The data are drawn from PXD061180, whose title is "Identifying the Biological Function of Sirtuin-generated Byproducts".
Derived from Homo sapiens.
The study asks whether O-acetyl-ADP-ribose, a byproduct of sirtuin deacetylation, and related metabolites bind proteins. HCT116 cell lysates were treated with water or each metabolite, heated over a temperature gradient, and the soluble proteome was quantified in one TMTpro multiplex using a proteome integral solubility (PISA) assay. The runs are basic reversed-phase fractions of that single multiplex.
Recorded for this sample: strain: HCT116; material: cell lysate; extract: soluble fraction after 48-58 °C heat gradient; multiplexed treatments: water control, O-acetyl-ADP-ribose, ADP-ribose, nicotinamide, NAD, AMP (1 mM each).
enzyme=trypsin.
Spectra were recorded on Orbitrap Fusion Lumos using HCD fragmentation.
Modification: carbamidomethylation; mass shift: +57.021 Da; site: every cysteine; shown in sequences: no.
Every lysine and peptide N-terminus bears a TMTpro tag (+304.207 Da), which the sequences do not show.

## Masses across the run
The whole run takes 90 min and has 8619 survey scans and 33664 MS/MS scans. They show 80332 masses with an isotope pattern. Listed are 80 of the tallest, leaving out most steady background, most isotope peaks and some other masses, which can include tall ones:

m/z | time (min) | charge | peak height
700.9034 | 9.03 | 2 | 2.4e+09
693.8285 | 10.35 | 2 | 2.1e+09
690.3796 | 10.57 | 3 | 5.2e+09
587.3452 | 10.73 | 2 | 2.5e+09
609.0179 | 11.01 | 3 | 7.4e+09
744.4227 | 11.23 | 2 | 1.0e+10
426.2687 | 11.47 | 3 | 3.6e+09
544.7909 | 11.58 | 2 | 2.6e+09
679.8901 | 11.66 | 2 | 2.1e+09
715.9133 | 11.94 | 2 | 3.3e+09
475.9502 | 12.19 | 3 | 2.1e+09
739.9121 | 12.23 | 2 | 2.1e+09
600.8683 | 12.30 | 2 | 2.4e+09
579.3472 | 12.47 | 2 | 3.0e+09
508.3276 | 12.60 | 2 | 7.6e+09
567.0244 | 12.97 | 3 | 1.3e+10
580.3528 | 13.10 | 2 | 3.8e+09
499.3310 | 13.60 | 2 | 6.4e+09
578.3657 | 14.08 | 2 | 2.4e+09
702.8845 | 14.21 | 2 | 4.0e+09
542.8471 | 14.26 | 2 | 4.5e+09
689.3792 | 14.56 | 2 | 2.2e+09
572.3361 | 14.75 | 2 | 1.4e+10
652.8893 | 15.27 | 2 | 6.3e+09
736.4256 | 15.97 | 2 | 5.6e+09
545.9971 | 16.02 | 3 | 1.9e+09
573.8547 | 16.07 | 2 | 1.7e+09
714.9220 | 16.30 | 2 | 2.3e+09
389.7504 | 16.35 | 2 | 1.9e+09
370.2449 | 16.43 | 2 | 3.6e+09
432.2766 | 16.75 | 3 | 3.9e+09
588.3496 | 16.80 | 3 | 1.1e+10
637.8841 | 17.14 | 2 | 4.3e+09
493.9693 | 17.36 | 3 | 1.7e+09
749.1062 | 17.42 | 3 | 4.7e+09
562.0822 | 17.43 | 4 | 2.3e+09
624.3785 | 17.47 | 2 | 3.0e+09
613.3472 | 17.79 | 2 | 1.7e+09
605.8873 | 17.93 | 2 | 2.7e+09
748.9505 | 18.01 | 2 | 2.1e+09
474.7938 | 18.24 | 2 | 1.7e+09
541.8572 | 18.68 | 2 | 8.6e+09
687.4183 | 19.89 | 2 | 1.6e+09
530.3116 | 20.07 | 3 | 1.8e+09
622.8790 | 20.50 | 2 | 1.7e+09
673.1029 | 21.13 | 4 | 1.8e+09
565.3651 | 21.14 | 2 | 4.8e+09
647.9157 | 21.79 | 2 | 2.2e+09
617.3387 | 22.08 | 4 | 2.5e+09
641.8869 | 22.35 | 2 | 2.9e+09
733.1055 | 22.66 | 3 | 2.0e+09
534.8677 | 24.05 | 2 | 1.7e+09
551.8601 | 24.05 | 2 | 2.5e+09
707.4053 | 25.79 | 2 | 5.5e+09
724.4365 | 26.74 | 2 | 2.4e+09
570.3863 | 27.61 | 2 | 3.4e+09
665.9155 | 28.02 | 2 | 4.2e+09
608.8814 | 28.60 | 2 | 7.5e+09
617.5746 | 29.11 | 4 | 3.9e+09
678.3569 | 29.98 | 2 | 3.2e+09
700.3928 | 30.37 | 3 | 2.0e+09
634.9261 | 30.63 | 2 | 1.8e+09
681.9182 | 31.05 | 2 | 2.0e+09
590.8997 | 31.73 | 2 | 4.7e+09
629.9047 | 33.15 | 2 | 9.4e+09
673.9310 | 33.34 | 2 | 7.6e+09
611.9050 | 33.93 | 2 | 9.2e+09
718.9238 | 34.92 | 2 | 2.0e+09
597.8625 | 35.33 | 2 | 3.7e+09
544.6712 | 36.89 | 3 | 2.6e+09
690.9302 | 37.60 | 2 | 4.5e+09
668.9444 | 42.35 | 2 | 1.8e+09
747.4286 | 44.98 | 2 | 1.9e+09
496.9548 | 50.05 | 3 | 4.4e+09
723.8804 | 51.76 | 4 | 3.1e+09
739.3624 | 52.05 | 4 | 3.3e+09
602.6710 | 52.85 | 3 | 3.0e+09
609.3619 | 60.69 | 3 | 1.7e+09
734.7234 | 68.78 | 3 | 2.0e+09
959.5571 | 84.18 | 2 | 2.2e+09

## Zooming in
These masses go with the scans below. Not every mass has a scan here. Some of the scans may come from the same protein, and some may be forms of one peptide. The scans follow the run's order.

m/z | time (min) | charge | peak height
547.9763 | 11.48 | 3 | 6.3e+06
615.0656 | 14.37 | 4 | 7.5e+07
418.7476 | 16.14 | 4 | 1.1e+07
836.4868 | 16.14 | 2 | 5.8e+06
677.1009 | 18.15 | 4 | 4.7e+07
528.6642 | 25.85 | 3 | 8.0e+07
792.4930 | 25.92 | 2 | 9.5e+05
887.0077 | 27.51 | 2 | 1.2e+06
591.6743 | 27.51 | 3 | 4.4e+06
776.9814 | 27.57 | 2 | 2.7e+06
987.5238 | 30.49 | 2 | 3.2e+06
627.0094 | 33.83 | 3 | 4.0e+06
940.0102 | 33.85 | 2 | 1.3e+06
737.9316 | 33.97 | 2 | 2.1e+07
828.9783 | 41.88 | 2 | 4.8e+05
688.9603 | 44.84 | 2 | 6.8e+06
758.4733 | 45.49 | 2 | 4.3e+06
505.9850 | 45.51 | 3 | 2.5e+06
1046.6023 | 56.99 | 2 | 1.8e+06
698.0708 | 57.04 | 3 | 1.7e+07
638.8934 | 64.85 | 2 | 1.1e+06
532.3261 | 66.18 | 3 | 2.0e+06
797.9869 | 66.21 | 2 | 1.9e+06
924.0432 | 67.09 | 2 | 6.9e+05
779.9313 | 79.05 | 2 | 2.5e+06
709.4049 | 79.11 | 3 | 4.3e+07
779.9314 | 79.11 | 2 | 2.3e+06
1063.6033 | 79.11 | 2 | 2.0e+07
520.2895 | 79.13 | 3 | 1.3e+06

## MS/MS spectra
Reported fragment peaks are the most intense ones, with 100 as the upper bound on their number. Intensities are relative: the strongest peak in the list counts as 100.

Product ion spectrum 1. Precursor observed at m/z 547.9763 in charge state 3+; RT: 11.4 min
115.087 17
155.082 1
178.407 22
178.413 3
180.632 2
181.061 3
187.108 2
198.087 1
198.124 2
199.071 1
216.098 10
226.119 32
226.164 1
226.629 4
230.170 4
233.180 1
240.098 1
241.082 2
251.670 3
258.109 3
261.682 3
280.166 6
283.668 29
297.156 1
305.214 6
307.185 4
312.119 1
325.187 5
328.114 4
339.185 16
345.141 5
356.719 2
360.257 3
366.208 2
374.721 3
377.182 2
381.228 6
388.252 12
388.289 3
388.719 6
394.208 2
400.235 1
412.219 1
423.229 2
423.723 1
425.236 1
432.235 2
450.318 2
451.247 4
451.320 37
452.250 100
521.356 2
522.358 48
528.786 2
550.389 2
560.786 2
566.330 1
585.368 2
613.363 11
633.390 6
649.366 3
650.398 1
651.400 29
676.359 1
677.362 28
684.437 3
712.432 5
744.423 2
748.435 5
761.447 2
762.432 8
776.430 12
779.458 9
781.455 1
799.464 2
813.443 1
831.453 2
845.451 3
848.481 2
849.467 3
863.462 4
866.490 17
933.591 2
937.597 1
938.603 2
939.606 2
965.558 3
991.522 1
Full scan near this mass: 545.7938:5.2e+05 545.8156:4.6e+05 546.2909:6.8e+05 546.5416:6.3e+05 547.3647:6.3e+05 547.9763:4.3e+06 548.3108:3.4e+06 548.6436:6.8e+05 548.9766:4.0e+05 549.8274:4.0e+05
Labelled peaks:
int(VS)	187.108
int(SQ-H2O)	198.087
int(PQ-CO)	198.124
int(SQ)	216.098
int(PQ)	226.119
y1^2+	226.164
int(QE-H2O)	240.098
int(QE)	258.109
y2^2+	261.682
whole tag	305.214
int(PQV)	325.187
int(SQE)	345.141
y4-H2O^2+	381.228
int(PQVS)	412.219
y5-NH3^2+	425.236
y1	451.320
b1	452.250
y2	522.358
b3-CH4SO	613.363
y3-H2O	633.390
a3	649.366
y3	651.400
b3	677.362
b4-CH4SO	712.432
a4	748.435
y4-H2O	761.447
y4-NH3	762.432
b4	776.430
y4	779.458
b5-CH4SO	799.464
b5-H2O	845.451
y5-H2O	848.481
y5-NH3	849.467
b5	863.462
y5	866.490
y6	965.558
b6	991.522
ID: M[+15.9949]PQVSQEAK
Match confidence: very strong, 99%

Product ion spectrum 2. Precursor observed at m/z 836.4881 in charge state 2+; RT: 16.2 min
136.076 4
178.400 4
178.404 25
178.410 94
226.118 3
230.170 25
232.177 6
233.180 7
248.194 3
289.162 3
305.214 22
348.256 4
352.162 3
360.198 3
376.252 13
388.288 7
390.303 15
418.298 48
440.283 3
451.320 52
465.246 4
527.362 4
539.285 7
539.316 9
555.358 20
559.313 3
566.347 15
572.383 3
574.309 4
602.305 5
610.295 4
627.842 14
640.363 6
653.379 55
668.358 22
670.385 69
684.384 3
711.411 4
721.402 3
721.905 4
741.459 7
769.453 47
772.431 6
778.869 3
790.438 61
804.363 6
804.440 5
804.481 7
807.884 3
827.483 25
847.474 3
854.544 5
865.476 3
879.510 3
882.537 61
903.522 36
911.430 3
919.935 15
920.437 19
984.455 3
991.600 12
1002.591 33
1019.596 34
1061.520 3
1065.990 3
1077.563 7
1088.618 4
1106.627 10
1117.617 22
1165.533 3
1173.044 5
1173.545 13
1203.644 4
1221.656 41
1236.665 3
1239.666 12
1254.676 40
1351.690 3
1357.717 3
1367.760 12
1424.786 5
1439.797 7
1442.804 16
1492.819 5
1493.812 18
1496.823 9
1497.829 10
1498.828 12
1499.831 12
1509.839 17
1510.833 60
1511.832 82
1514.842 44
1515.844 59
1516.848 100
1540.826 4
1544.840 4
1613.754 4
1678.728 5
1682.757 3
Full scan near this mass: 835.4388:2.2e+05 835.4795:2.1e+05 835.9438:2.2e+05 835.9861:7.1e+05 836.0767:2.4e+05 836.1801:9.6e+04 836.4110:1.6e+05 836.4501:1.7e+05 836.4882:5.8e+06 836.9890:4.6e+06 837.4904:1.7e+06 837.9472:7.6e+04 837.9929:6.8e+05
Labelled peaks:
whole tag	305.214
int(HDV)	352.162
a1	390.303
b1	418.298
y1	451.320
int(HDVL)	465.246
a2	527.362
b2	555.358
y7^2+	559.313
y2	566.347
y8^2+	627.842
y3	653.379
b3	670.385
a4	741.459
b4	769.453
y4-H2O	772.431
y4	790.438
precursor-H2O^2+	827.483
a5	854.544
b5	882.537
y5	903.522
a6	991.600
y6	1002.591
b6	1019.596
b7-H2O	1088.618
b7	1106.627
y7	1117.617
b8-H2O	1203.644
b8	1221.656
y8-H2O	1236.665
y8	1254.676
ID: LHDVLHSDK
Match confidence: very strong, 99%

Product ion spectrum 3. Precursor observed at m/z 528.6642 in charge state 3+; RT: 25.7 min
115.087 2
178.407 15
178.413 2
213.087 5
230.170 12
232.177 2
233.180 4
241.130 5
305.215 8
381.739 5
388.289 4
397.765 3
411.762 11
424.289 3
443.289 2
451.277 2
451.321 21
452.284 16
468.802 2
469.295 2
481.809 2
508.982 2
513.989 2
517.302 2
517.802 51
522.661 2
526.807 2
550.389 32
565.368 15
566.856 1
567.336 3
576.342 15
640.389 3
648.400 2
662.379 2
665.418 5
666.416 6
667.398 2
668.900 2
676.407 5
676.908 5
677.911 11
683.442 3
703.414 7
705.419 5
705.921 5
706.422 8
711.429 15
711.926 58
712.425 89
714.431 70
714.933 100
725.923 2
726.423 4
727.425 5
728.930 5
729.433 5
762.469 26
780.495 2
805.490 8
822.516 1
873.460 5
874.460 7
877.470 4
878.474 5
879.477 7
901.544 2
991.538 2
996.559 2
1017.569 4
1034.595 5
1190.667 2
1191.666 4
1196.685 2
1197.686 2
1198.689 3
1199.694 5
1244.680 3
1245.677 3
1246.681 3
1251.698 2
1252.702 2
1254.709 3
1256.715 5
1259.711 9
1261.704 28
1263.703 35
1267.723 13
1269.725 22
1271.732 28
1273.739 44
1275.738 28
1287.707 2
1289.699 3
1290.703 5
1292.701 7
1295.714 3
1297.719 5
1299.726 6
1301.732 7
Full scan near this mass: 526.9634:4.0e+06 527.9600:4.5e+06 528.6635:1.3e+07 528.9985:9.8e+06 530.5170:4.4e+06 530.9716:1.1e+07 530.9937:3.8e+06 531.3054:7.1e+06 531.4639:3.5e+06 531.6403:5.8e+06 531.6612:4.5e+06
Labelled peaks:
whole tag	305.215
y4^2+	381.739
b4^2+	411.762
a1	424.289
y1	451.321
b1	452.284
b6^2+	517.802
precursor-H2O^3+	522.661
y2	550.389
b2	565.368
y7^2+	566.856
b7^2+	567.336
b3-H2O	648.400
y3	665.418
b3	666.416
y4	762.469
b4-NH3	805.490
b4	822.516
b6-NH3	1017.569
b6	1034.595
ID: FITRPDVK
Match confidence: very strong, 99%

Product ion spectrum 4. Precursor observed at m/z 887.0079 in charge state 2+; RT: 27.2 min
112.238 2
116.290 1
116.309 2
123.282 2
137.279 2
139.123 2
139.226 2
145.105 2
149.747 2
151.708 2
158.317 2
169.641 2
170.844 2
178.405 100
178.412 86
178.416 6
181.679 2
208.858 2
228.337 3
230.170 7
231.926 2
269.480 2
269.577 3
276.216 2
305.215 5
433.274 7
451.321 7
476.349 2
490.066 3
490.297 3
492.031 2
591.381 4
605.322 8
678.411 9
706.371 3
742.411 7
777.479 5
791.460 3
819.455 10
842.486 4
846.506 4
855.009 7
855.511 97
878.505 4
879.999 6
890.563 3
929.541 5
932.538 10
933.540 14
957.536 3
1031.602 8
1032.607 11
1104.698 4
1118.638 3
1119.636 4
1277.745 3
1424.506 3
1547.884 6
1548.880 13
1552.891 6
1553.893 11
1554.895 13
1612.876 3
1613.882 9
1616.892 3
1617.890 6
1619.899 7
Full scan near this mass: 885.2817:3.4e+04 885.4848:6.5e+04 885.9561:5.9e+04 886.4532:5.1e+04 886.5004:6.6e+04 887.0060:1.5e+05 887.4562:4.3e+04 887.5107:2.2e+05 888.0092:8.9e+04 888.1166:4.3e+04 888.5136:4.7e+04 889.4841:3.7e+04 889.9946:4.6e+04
Labelled peaks:
whole tag	305.215
b1	433.274
y1	451.321
b2	490.297
y3-CH4SO	591.381
b3	605.322
y4-CH4SO	678.411
b4	706.371
y4	742.411
y5-CH4SO	777.479
a5	791.460
b5	819.455
precursor-CH4SO^2+	855.009
y6-CH4SO	890.563
b6	932.538
b7	1031.602
y8-CH4SO	1104.698
b8	1118.638
ID: QGDTILVSGM[+15.9949]K
Match confidence: strong, 90%

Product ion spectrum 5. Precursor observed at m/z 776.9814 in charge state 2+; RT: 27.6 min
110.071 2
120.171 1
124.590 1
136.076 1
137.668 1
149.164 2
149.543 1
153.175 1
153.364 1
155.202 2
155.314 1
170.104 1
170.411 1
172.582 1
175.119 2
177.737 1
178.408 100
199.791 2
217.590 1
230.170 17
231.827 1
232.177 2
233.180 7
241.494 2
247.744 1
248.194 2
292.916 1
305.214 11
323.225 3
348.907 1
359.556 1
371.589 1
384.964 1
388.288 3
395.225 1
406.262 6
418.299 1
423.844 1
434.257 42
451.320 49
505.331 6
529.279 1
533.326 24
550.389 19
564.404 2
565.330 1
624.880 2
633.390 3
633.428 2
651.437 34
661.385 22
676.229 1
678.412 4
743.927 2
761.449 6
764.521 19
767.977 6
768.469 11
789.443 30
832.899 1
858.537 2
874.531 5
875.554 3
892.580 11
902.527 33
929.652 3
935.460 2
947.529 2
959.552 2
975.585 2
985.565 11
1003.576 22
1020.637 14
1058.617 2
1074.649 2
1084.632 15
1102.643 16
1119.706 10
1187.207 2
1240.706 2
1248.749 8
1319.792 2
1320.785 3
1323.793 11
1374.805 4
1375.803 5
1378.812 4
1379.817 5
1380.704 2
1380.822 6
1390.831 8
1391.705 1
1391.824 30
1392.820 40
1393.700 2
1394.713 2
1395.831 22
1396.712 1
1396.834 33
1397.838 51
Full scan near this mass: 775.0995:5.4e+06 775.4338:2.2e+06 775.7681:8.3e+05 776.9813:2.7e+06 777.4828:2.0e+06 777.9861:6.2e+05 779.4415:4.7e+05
Labelled peaks:
whole tag	305.214
a1	406.262
b1	434.257
y1	451.320
a2	505.331
b2	533.326
y2	550.389
a3	633.390
y3-H2O	633.428
y3	651.437
b3	661.385
a4	761.449
y4	764.521
precursor-H2O^2+	767.977
precursor-NH3^2+	768.469
b4	789.443
a5	874.531
y5-NH3	875.554
y5	892.580
b5	902.527
a6	975.585
b6-H2O	985.565
b6	1003.576
y6	1020.637
a7	1074.649
b7-H2O	1084.632
b7	1102.643
y7	1119.706
ID: EVQQLTVK
Match confidence: very strong, 99%

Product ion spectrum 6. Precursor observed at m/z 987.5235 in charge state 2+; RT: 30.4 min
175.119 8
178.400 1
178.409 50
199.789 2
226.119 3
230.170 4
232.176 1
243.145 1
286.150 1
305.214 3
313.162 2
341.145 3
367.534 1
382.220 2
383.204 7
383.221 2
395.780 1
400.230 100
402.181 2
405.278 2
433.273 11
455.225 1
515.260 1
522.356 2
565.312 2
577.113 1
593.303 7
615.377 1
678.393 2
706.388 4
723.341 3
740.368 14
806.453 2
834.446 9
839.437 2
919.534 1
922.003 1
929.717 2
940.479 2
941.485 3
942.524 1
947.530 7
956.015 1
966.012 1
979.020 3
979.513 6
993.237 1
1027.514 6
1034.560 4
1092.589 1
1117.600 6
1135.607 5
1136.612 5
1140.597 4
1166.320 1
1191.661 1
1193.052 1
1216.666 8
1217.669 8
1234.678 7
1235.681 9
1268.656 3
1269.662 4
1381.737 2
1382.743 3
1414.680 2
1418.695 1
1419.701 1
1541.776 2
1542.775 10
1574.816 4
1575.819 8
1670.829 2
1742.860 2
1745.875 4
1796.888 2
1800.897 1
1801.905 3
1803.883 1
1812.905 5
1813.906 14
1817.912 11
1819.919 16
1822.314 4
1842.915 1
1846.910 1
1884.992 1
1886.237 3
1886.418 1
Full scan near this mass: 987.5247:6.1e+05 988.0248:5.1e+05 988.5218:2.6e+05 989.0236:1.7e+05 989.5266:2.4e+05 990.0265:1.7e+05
Labelled peaks:
y1	175.119
int(PQ)	226.119
y2-NH3	286.150
whole tag	305.214
int(DPQ)	341.145
y3-H2O	382.220
y3-NH3	383.204
y3	400.230
int(CLQ)	402.181
a1	405.278
b1	433.273
y4	515.260
a2	565.312
b2	593.303
a3	678.393
b3	706.388
y7-NH3	723.341
y7	740.368
a4	806.453
b4	834.446
y8	839.437
a5	919.534
y9	940.479
b5	947.530
y10	1027.514
b6	1034.560
b7-H2O	1117.600
b7	1135.607
b7 M+1	1136.612
y11	1140.597
b8-H2O	1216.666
b8-H2O M+1	1217.669
b8	1234.678
b8 M+1	1235.681
y12	1268.656
y12 M+1	1269.662
y13	1381.737
y14	1541.776
b12	1574.816
b12 M+1	1575.819
ID: QCLQLSTVPGADPQR
Match confidence: very strong, 99%

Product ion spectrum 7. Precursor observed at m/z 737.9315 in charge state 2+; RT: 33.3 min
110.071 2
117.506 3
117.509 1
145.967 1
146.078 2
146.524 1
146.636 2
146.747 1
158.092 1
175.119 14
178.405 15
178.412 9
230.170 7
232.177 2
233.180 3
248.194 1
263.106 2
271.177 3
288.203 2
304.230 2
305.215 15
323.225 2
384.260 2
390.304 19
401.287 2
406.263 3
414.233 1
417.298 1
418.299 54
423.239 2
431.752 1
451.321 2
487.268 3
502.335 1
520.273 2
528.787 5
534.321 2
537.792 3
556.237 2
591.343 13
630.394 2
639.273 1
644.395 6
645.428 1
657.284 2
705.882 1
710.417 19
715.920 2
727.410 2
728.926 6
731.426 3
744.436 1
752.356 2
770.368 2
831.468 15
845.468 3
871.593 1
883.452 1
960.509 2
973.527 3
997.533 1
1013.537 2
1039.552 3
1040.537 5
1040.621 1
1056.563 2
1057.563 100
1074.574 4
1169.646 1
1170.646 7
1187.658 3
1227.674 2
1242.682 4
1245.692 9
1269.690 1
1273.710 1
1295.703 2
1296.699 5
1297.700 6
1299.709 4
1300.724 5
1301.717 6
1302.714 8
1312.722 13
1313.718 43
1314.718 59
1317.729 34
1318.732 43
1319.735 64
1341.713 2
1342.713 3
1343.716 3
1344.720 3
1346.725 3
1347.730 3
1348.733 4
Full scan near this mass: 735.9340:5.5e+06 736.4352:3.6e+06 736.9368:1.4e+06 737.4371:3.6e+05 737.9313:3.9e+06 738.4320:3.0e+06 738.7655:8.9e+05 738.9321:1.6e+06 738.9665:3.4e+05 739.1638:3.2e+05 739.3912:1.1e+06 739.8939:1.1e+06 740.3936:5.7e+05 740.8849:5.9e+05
Labelled peaks:
y1-NH3	158.092
y1	175.119
y2-NH3	271.177
y2	288.203
whole tag	305.215
y3-NH3	384.260
a1	390.304
y3	401.287
b1	418.299
y4	502.335
int(PESNQ)	556.237
y5	630.394
b3	644.395
int(PESNQT)	657.284
y6-NH3	727.410
precursor-H2O^2+	728.926
b4	731.426
y6	744.436
y7	831.468
b5	845.468
y8	960.509
b6	973.527
y9-H2O	1039.552
y9-NH3	1040.537
b7-H2O	1056.563
y9	1057.563
b7	1074.574
b8-H2O	1169.646
b8	1187.658
ID: LPESNQTLLR
Match confidence: very strong, 99%

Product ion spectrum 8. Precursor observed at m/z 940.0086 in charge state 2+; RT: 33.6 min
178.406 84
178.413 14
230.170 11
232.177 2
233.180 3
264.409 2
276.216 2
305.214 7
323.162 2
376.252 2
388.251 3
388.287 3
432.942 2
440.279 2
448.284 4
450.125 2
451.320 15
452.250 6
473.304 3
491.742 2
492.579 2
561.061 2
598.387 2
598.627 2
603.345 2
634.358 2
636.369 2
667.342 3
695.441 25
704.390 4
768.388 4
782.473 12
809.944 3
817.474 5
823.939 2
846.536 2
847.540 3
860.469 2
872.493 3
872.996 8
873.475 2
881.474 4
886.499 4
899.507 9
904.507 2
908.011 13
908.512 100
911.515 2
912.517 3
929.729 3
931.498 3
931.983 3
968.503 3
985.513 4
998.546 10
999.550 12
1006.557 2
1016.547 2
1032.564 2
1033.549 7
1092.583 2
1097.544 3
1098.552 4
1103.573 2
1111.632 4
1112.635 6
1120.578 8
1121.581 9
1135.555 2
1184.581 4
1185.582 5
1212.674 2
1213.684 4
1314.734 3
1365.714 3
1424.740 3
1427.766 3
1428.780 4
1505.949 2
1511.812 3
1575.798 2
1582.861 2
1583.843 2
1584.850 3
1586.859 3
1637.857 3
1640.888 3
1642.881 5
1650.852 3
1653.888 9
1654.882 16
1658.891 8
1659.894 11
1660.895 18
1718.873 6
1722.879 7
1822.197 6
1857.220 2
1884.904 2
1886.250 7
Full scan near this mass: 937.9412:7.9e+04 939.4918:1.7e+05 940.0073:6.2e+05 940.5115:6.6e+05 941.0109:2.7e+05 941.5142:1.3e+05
Labelled peaks:
whole tag	305.214
y1	451.320
b1	452.250
y2	598.387
b3-CH4SO	603.345
b3	667.342
y3	695.441
b4-CH4SO	704.390
b4	768.388
y4	782.473
b5-CH4SO	817.474
b5	881.474
b6-CH4SO	904.507
precursor-CH4SO^2+	908.011
y5	911.515
precursor-NH3^2+	931.498
b6	968.503
y6	998.546
y6 M+1	999.550
b7-CH4SO	1033.549
b7	1097.544
b7 M+1	1098.552
y7	1111.632
b8-CH4SO	1120.578
b8-CH4SO M+1	1121.581
b8	1184.581
b8 M+1	1185.582
y8	1212.674
y10	1427.766
y10 M+1	1428.780
ID: M[+15.9949]NTTLSESPFK
Match confidence: very strong, 99%

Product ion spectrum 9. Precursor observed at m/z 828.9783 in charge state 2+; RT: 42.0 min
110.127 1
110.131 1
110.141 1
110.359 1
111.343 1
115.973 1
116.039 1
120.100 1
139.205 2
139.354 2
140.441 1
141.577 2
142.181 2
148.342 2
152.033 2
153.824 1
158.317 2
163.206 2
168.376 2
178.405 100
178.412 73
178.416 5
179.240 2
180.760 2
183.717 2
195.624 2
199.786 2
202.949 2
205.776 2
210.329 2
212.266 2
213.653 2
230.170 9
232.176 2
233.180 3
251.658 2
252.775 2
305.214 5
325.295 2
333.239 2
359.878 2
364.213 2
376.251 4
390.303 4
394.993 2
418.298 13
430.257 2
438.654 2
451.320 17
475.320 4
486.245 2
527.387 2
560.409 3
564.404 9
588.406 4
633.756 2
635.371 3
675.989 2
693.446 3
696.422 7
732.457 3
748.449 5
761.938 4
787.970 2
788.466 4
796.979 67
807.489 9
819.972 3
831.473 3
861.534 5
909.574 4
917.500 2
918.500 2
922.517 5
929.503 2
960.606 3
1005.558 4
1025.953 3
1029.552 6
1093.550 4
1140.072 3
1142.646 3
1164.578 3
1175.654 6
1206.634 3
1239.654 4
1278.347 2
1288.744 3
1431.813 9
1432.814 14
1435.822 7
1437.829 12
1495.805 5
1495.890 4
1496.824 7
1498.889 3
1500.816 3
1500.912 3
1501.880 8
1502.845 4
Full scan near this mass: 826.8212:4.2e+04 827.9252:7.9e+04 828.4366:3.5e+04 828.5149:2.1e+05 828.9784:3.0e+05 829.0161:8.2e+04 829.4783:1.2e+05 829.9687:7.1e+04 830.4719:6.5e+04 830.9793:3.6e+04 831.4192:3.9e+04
Labelled peaks:
whole tag	305.214
a1	390.303
b1	418.298
y1	451.320
b2	475.320
a3	560.409
y2	564.404
b3	588.406
y3	693.446
precursor-CH4SO^2+	796.979
y4	807.489
precursor-H2O^2+	819.972
y5	922.517
y6-CH4SO	1005.558
b7-CH4SO	1029.552
b7	1093.550
y8-CH4SO	1175.654
b8	1206.634
y8	1239.654
ID: LGLM[+15.9949]DNEIK
Match confidence: strong, 90%

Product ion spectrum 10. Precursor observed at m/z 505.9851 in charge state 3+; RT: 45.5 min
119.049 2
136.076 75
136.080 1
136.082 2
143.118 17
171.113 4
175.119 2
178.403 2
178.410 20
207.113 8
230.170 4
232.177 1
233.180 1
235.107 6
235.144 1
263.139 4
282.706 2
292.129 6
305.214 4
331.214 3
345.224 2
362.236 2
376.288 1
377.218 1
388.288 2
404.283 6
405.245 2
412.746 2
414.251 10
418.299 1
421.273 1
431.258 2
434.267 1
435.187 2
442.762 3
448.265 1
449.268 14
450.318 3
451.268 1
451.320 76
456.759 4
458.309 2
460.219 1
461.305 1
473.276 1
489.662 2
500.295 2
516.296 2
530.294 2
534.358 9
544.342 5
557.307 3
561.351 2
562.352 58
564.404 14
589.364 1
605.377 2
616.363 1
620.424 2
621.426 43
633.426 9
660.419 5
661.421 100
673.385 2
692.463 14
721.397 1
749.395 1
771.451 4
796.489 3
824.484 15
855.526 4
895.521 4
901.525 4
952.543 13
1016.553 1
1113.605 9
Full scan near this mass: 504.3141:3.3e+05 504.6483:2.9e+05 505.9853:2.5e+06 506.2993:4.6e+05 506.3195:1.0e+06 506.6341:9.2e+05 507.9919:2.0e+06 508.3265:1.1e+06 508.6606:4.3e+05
Labelled peaks:
Y immonium	136.076
int(GI-CO)	143.118
int(GI)	171.113
int(YA-CO)	207.113
int(YA)	235.107
int(VY-CO)	235.144
int(VY)	263.139
y2^2+	282.706
int(YAG)	292.129
whole tag	305.214
b1	362.236
a2	421.273
b2-H2O	431.258
b2	449.268
y1	451.320
a3	534.358
b3-H2O	544.342
b3	562.352
y2	564.404
y3	621.426
a4	633.426
b4	661.421
y4	692.463
a5	796.489
b5	824.484
y5	855.526
b6	895.521
b7	952.543
ID: GSLVYAGIK
Match confidence: very strong, 99%

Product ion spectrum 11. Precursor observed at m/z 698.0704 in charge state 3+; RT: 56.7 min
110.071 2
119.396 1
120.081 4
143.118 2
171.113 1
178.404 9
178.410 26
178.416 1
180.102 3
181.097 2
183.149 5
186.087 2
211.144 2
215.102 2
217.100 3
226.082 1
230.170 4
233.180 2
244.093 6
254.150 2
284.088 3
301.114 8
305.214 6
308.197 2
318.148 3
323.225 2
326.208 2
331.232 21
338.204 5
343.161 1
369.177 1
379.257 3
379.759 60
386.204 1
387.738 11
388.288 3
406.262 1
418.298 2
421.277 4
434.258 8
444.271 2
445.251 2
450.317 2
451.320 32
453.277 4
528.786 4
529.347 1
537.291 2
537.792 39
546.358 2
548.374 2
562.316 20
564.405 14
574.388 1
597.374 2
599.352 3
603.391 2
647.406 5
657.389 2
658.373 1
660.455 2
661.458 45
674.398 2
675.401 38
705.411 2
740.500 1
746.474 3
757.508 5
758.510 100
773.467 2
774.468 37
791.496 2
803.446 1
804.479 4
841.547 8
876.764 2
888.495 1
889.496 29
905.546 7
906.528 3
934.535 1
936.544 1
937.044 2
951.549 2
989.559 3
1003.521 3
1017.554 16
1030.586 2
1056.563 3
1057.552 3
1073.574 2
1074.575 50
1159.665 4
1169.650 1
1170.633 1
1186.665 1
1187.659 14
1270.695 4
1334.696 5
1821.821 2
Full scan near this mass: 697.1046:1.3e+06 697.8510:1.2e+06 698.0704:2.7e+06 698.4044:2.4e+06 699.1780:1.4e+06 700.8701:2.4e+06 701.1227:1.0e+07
Labelled peaks:
int(GI-CO)	143.118
int(GI)	171.113
int(PL-CO)	183.149
int(QG)	186.087
int(PL)	211.144
int(VD)	215.102
int(DQ)	244.093
int(DQG)	301.114
whole tag	305.214
int(PPL)	308.197
int(GIM[+15.9949])	318.148
y3^2+	331.232
int(VDQ)	343.161
y4^2+	379.759
a1	406.262
y5-CH4SO^2+	421.277
b1	434.258
y1	451.320
y5^2+	453.277
b2	562.316
y2	564.405
a3	647.406
b3-H2O	657.389
b3-NH3	658.373
y3	661.458
b3	675.401
y4-H2O	740.500
a4	746.474
y4	758.510
b4	774.468
y5-CH4SO	841.547
b5	889.496
y5	905.546
a6	989.559
b6	1017.554
b7-H2O	1056.563
b7-NH3	1057.552
b7	1074.575
a8	1159.665
b8-H2O	1169.650
b8-NH3	1170.633
b8	1187.659
b9-CH4SO	1270.695
b9	1334.696
ID: EQLVDQGIM[+15.9949]PPLK
Match confidence: very strong, 99%

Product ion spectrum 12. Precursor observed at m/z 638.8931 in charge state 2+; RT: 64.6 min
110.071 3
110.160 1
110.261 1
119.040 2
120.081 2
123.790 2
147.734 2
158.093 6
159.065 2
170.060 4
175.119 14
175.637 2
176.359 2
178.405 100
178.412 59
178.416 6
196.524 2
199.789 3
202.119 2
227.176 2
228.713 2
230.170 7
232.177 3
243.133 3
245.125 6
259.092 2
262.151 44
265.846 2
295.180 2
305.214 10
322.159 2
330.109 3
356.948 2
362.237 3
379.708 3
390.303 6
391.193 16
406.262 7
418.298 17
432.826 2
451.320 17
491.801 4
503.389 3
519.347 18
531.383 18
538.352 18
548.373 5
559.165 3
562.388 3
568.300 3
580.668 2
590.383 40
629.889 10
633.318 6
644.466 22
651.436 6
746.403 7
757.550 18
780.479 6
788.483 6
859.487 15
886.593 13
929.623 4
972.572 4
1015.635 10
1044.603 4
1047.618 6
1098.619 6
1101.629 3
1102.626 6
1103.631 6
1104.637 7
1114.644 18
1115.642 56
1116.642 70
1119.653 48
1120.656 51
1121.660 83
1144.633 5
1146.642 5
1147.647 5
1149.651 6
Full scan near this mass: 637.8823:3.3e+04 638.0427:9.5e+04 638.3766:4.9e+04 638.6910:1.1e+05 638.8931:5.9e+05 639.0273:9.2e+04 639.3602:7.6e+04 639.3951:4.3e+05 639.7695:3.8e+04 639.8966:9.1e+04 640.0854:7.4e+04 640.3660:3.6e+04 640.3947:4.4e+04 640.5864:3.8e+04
Labelled peaks:
y1-NH3	158.093
y1	175.119
y2-NH3	245.125
y2	262.151
whole tag	305.214
a1	390.303
y3	391.193
b1	418.298
a2	503.389
b2	531.383
precursor-H2O^2+	629.889
y5	633.318
b3	644.466
y6	746.403
b4	757.550
y7	859.487
b5	886.593
b6	1015.635
ID: LLLLEESR
Match confidence: very strong, 99%

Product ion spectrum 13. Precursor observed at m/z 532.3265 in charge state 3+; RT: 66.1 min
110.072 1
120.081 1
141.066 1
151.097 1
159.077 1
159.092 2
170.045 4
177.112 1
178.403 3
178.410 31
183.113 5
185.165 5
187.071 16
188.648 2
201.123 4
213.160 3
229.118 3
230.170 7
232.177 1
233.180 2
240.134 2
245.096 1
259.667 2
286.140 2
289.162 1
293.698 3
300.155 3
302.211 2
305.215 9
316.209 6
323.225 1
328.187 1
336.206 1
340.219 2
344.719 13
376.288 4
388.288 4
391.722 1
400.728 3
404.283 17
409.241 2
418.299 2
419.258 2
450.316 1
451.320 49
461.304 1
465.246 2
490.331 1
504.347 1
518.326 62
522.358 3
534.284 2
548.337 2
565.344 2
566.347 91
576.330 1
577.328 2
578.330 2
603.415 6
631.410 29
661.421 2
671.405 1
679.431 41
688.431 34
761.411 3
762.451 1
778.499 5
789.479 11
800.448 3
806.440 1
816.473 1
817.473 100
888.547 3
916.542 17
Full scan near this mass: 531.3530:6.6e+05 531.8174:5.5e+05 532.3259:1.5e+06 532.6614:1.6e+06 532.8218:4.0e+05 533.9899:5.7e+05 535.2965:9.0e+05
Labelled peaks:
int(GE-CO)	159.077
int(VL-CO)	185.165
int(GE)	187.071
int(EV-CO)	201.123
int(VL)	213.160
int(EV)	229.118
int(GEV)	286.140
int(IGE)	300.155
whole tag	305.215
int(VLD)	328.187
y3^2+	340.219
a1	376.288
b1	404.283
y1	451.320
a2	490.331
b2	518.326
y2-H2O	548.337
y2	566.347
a3	603.415
b3	631.410
y3-H2O	661.421
b4-NH3	671.405
y3	679.431
b4	688.431
y4	778.499
a5	789.479
b5-NH3	800.448
b5	817.473
a6	888.547
b6	916.542
ID: VNIGEVLDK
Match confidence: very strong, 99%

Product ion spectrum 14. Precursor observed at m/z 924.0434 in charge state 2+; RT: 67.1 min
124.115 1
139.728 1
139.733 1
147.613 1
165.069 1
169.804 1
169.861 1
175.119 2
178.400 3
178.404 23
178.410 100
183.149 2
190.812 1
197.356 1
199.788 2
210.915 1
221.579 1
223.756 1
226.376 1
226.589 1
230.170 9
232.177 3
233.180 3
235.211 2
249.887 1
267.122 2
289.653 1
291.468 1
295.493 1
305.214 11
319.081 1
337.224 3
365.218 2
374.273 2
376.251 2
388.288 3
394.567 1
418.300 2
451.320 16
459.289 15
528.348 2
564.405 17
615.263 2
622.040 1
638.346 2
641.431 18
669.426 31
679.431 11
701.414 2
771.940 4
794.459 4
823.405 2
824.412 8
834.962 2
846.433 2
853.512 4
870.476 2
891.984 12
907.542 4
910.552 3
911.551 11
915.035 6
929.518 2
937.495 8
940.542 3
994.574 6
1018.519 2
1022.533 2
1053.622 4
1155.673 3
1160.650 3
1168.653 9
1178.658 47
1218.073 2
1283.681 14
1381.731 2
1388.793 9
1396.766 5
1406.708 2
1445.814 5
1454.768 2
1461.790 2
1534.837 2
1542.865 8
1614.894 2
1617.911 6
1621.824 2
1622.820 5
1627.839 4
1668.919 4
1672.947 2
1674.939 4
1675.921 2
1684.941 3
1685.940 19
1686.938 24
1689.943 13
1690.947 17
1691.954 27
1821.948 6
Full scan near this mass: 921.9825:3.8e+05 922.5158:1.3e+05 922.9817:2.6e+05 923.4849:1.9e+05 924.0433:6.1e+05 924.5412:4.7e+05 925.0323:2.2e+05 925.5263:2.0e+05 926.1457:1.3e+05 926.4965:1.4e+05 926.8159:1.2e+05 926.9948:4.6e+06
Labelled peaks:
whole tag	305.214
int(GPLP)	365.218
a1	374.273
y1	451.320
b2	459.289
a3	528.348
y2	564.405
int(PSSLDD)	615.263
a4	641.431
b4	669.426
y3	679.431
y4	794.459
b6	853.512
y5	907.542
precursor-H2O^2+	915.035
b7	940.542
y6	994.574
b8	1053.622
y8-H2O	1160.650
b9	1168.653
y8	1178.658
b10	1283.681
y10	1388.793
b11	1396.766
y11	1445.814
ID: PGPLPSSLDDLK
Match confidence: very strong, 99%

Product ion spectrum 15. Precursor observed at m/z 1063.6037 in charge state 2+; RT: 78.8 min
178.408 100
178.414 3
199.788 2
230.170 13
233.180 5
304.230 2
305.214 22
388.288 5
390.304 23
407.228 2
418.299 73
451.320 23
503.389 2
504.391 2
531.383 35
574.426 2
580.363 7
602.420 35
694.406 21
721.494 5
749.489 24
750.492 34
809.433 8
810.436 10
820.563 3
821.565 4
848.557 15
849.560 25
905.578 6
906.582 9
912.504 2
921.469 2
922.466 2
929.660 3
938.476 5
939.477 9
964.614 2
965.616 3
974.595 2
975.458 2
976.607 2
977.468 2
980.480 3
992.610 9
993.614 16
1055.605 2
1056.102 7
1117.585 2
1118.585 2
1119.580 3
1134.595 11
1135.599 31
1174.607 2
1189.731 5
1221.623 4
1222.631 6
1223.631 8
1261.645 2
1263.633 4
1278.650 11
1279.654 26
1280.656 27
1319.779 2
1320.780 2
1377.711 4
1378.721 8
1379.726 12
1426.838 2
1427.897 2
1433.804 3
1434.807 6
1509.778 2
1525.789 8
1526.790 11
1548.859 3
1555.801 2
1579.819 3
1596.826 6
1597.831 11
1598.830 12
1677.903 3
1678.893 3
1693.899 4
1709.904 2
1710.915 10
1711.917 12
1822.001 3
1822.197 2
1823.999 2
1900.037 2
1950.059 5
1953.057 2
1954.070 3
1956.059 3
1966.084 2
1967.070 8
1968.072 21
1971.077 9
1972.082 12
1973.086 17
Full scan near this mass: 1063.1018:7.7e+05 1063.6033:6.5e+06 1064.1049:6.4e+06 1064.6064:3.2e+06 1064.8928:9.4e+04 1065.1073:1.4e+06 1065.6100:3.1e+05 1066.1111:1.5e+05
Labelled peaks:
whole tag	305.214
a1	390.304
b1	418.299
y1	451.320
a2	503.389
b2	531.383
a3	574.426
y2	580.363
b3	602.420
y3	694.406
a4	721.494
b4	749.489
y4	809.433
a5	820.563
a5 M+1	821.565
b5	848.557
b6	905.578
y5	938.476
a7	964.614
a7 M+1	965.616
b7-H2O	974.595
b7	992.610
y7	1134.595
y8	1221.623
y8 M+1	1222.631
y8 M+2	1223.631
y9	1278.650
y10	1377.711
ID: IIAFVGSPVEDNEK
Match confidence: very strong, 99%

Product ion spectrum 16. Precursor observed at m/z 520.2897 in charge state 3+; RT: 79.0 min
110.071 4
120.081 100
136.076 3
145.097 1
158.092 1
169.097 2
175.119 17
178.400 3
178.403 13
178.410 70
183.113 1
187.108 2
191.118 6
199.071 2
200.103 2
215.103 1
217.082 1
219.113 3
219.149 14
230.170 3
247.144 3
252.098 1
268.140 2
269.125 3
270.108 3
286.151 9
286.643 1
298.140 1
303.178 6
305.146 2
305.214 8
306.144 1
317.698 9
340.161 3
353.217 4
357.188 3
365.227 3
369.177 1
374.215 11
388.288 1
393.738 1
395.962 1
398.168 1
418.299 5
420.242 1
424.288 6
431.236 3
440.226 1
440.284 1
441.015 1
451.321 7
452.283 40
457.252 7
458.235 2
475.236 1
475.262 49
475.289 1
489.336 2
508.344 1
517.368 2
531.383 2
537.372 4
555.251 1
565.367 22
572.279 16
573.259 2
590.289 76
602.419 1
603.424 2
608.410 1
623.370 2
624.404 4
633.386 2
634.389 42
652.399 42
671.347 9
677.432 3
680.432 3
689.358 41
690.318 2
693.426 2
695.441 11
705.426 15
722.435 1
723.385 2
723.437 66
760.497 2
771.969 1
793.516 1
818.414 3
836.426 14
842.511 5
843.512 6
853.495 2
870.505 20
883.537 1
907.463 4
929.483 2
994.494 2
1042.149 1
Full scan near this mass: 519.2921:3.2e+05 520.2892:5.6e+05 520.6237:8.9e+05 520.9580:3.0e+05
Labelled peaks:
F immonium	120.081
y1-NH3	158.092
y1	175.119
int(VD-CO)	187.108
int(AF-CO)	191.118
int(DT-H2O)	199.071
int(AQ)	200.103
int(VD)	215.103
int(DT)	217.082
int(AF)	219.113
int(FV-CO)	219.149
int(FV)	247.144
y2-NH3	286.151
y5-H2O^2+	286.643
y2	303.178
whole tag	305.214
int(SAF)	306.144
y3-NH3	357.188
y3	374.215
a1	424.288
b1	452.283
y4-H2O	457.252
y4-NH3	458.235
y4	475.262
a2	537.372
b2	565.367
y5-H2O	572.279
y5-NH3	573.259
y5	590.289
a3	624.404
b3-H2O	634.389
b3	652.399
y6-H2O	671.347
y6	689.358
a4	695.441
b4-H2O	705.426
b4	723.437
y7-H2O	818.414
y7	836.426
a5	842.511
b5	870.505
y8	907.463
y9	994.494
ID: FLSAFVDTAQR
Match confidence: very strong, 99%

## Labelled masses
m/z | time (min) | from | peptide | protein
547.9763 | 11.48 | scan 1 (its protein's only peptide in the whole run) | M[+15.9949]PQVSQEAK | SPEN (rests on one peptide)
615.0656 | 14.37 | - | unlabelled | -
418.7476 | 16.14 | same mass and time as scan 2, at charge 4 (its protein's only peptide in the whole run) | LHDVLHSDK | CDK5 (rests on one peptide)
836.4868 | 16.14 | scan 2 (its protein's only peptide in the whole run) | LHDVLHSDK | CDK5 (rests on one peptide)
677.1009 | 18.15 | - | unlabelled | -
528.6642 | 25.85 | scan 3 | FITRPDVK | TBCD
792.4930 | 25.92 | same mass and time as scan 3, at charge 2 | FITRPDVK | TBCD
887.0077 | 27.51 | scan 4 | QGDTILVSGM[+15.9949]K | NUP210
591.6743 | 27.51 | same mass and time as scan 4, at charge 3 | QGDTILVSGM[+15.9949]K | NUP210
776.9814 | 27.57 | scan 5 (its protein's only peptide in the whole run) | EVQQLTVK | TOPBP1 (rests on one peptide)
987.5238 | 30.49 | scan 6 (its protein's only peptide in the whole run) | QCLQLSTVPGADPQR | C2orf69 (rests on one peptide)
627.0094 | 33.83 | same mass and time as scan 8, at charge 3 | M[+15.9949]NTTLSESPFK | PPA1
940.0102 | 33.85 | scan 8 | M[+15.9949]NTTLSESPFK | PPA1
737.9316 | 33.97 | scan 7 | LPESNQTLLR | TBCD
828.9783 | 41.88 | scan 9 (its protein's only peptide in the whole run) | LGLM[+15.9949]DNEIK | TNFRSF10B (rests on one peptide)
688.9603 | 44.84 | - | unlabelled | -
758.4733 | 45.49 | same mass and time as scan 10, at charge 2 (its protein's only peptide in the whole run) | GSLVYAGIK | MIOS (rests on one peptide)
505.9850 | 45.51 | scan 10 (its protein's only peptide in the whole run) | GSLVYAGIK | MIOS (rests on one peptide)
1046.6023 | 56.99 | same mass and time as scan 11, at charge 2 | EQLVDQGIM[+15.9949]PPLK | MRTFB
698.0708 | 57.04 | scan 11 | EQLVDQGIM[+15.9949]PPLK | MRTFB
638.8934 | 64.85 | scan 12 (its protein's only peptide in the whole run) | LLLLEESR | BICRA (rests on one peptide)
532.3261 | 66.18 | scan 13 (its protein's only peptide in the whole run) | VNIGEVLDK | PRP4K (rests on one peptide)
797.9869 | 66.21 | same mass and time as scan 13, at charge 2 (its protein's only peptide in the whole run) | VNIGEVLDK | PRP4K (rests on one peptide)
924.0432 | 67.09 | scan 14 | PGPLPSSLDDLK | MRTFB
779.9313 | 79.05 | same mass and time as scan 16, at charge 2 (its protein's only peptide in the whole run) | FLSAFVDTAQR | BLMH (rests on one peptide)
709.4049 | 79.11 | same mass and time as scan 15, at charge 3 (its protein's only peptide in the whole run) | IIAFVGSPVEDNEK | PSMD4 (rests on one peptide)
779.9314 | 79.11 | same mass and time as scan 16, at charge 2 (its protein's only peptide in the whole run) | FLSAFVDTAQR | BLMH (rests on one peptide)
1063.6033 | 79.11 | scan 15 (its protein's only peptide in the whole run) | IIAFVGSPVEDNEK | PSMD4 (rests on one peptide)
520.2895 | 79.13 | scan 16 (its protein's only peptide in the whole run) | FLSAFVDTAQR | BLMH (rests on one peptide)

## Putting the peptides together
- Scans 3 and 7: 2 peptides of Tubulin-specific chaperone D (TBCD, Q9BTW9). These scans cover residues 214-221 and 285-294 of its 1192 residues.
- Scans 11 and 14: 2 peptides of Myocardin-related transcription factor B (MRTFB, Q9ULH7). These scans cover residues 53-65 and 382-393 of its 1088 residues.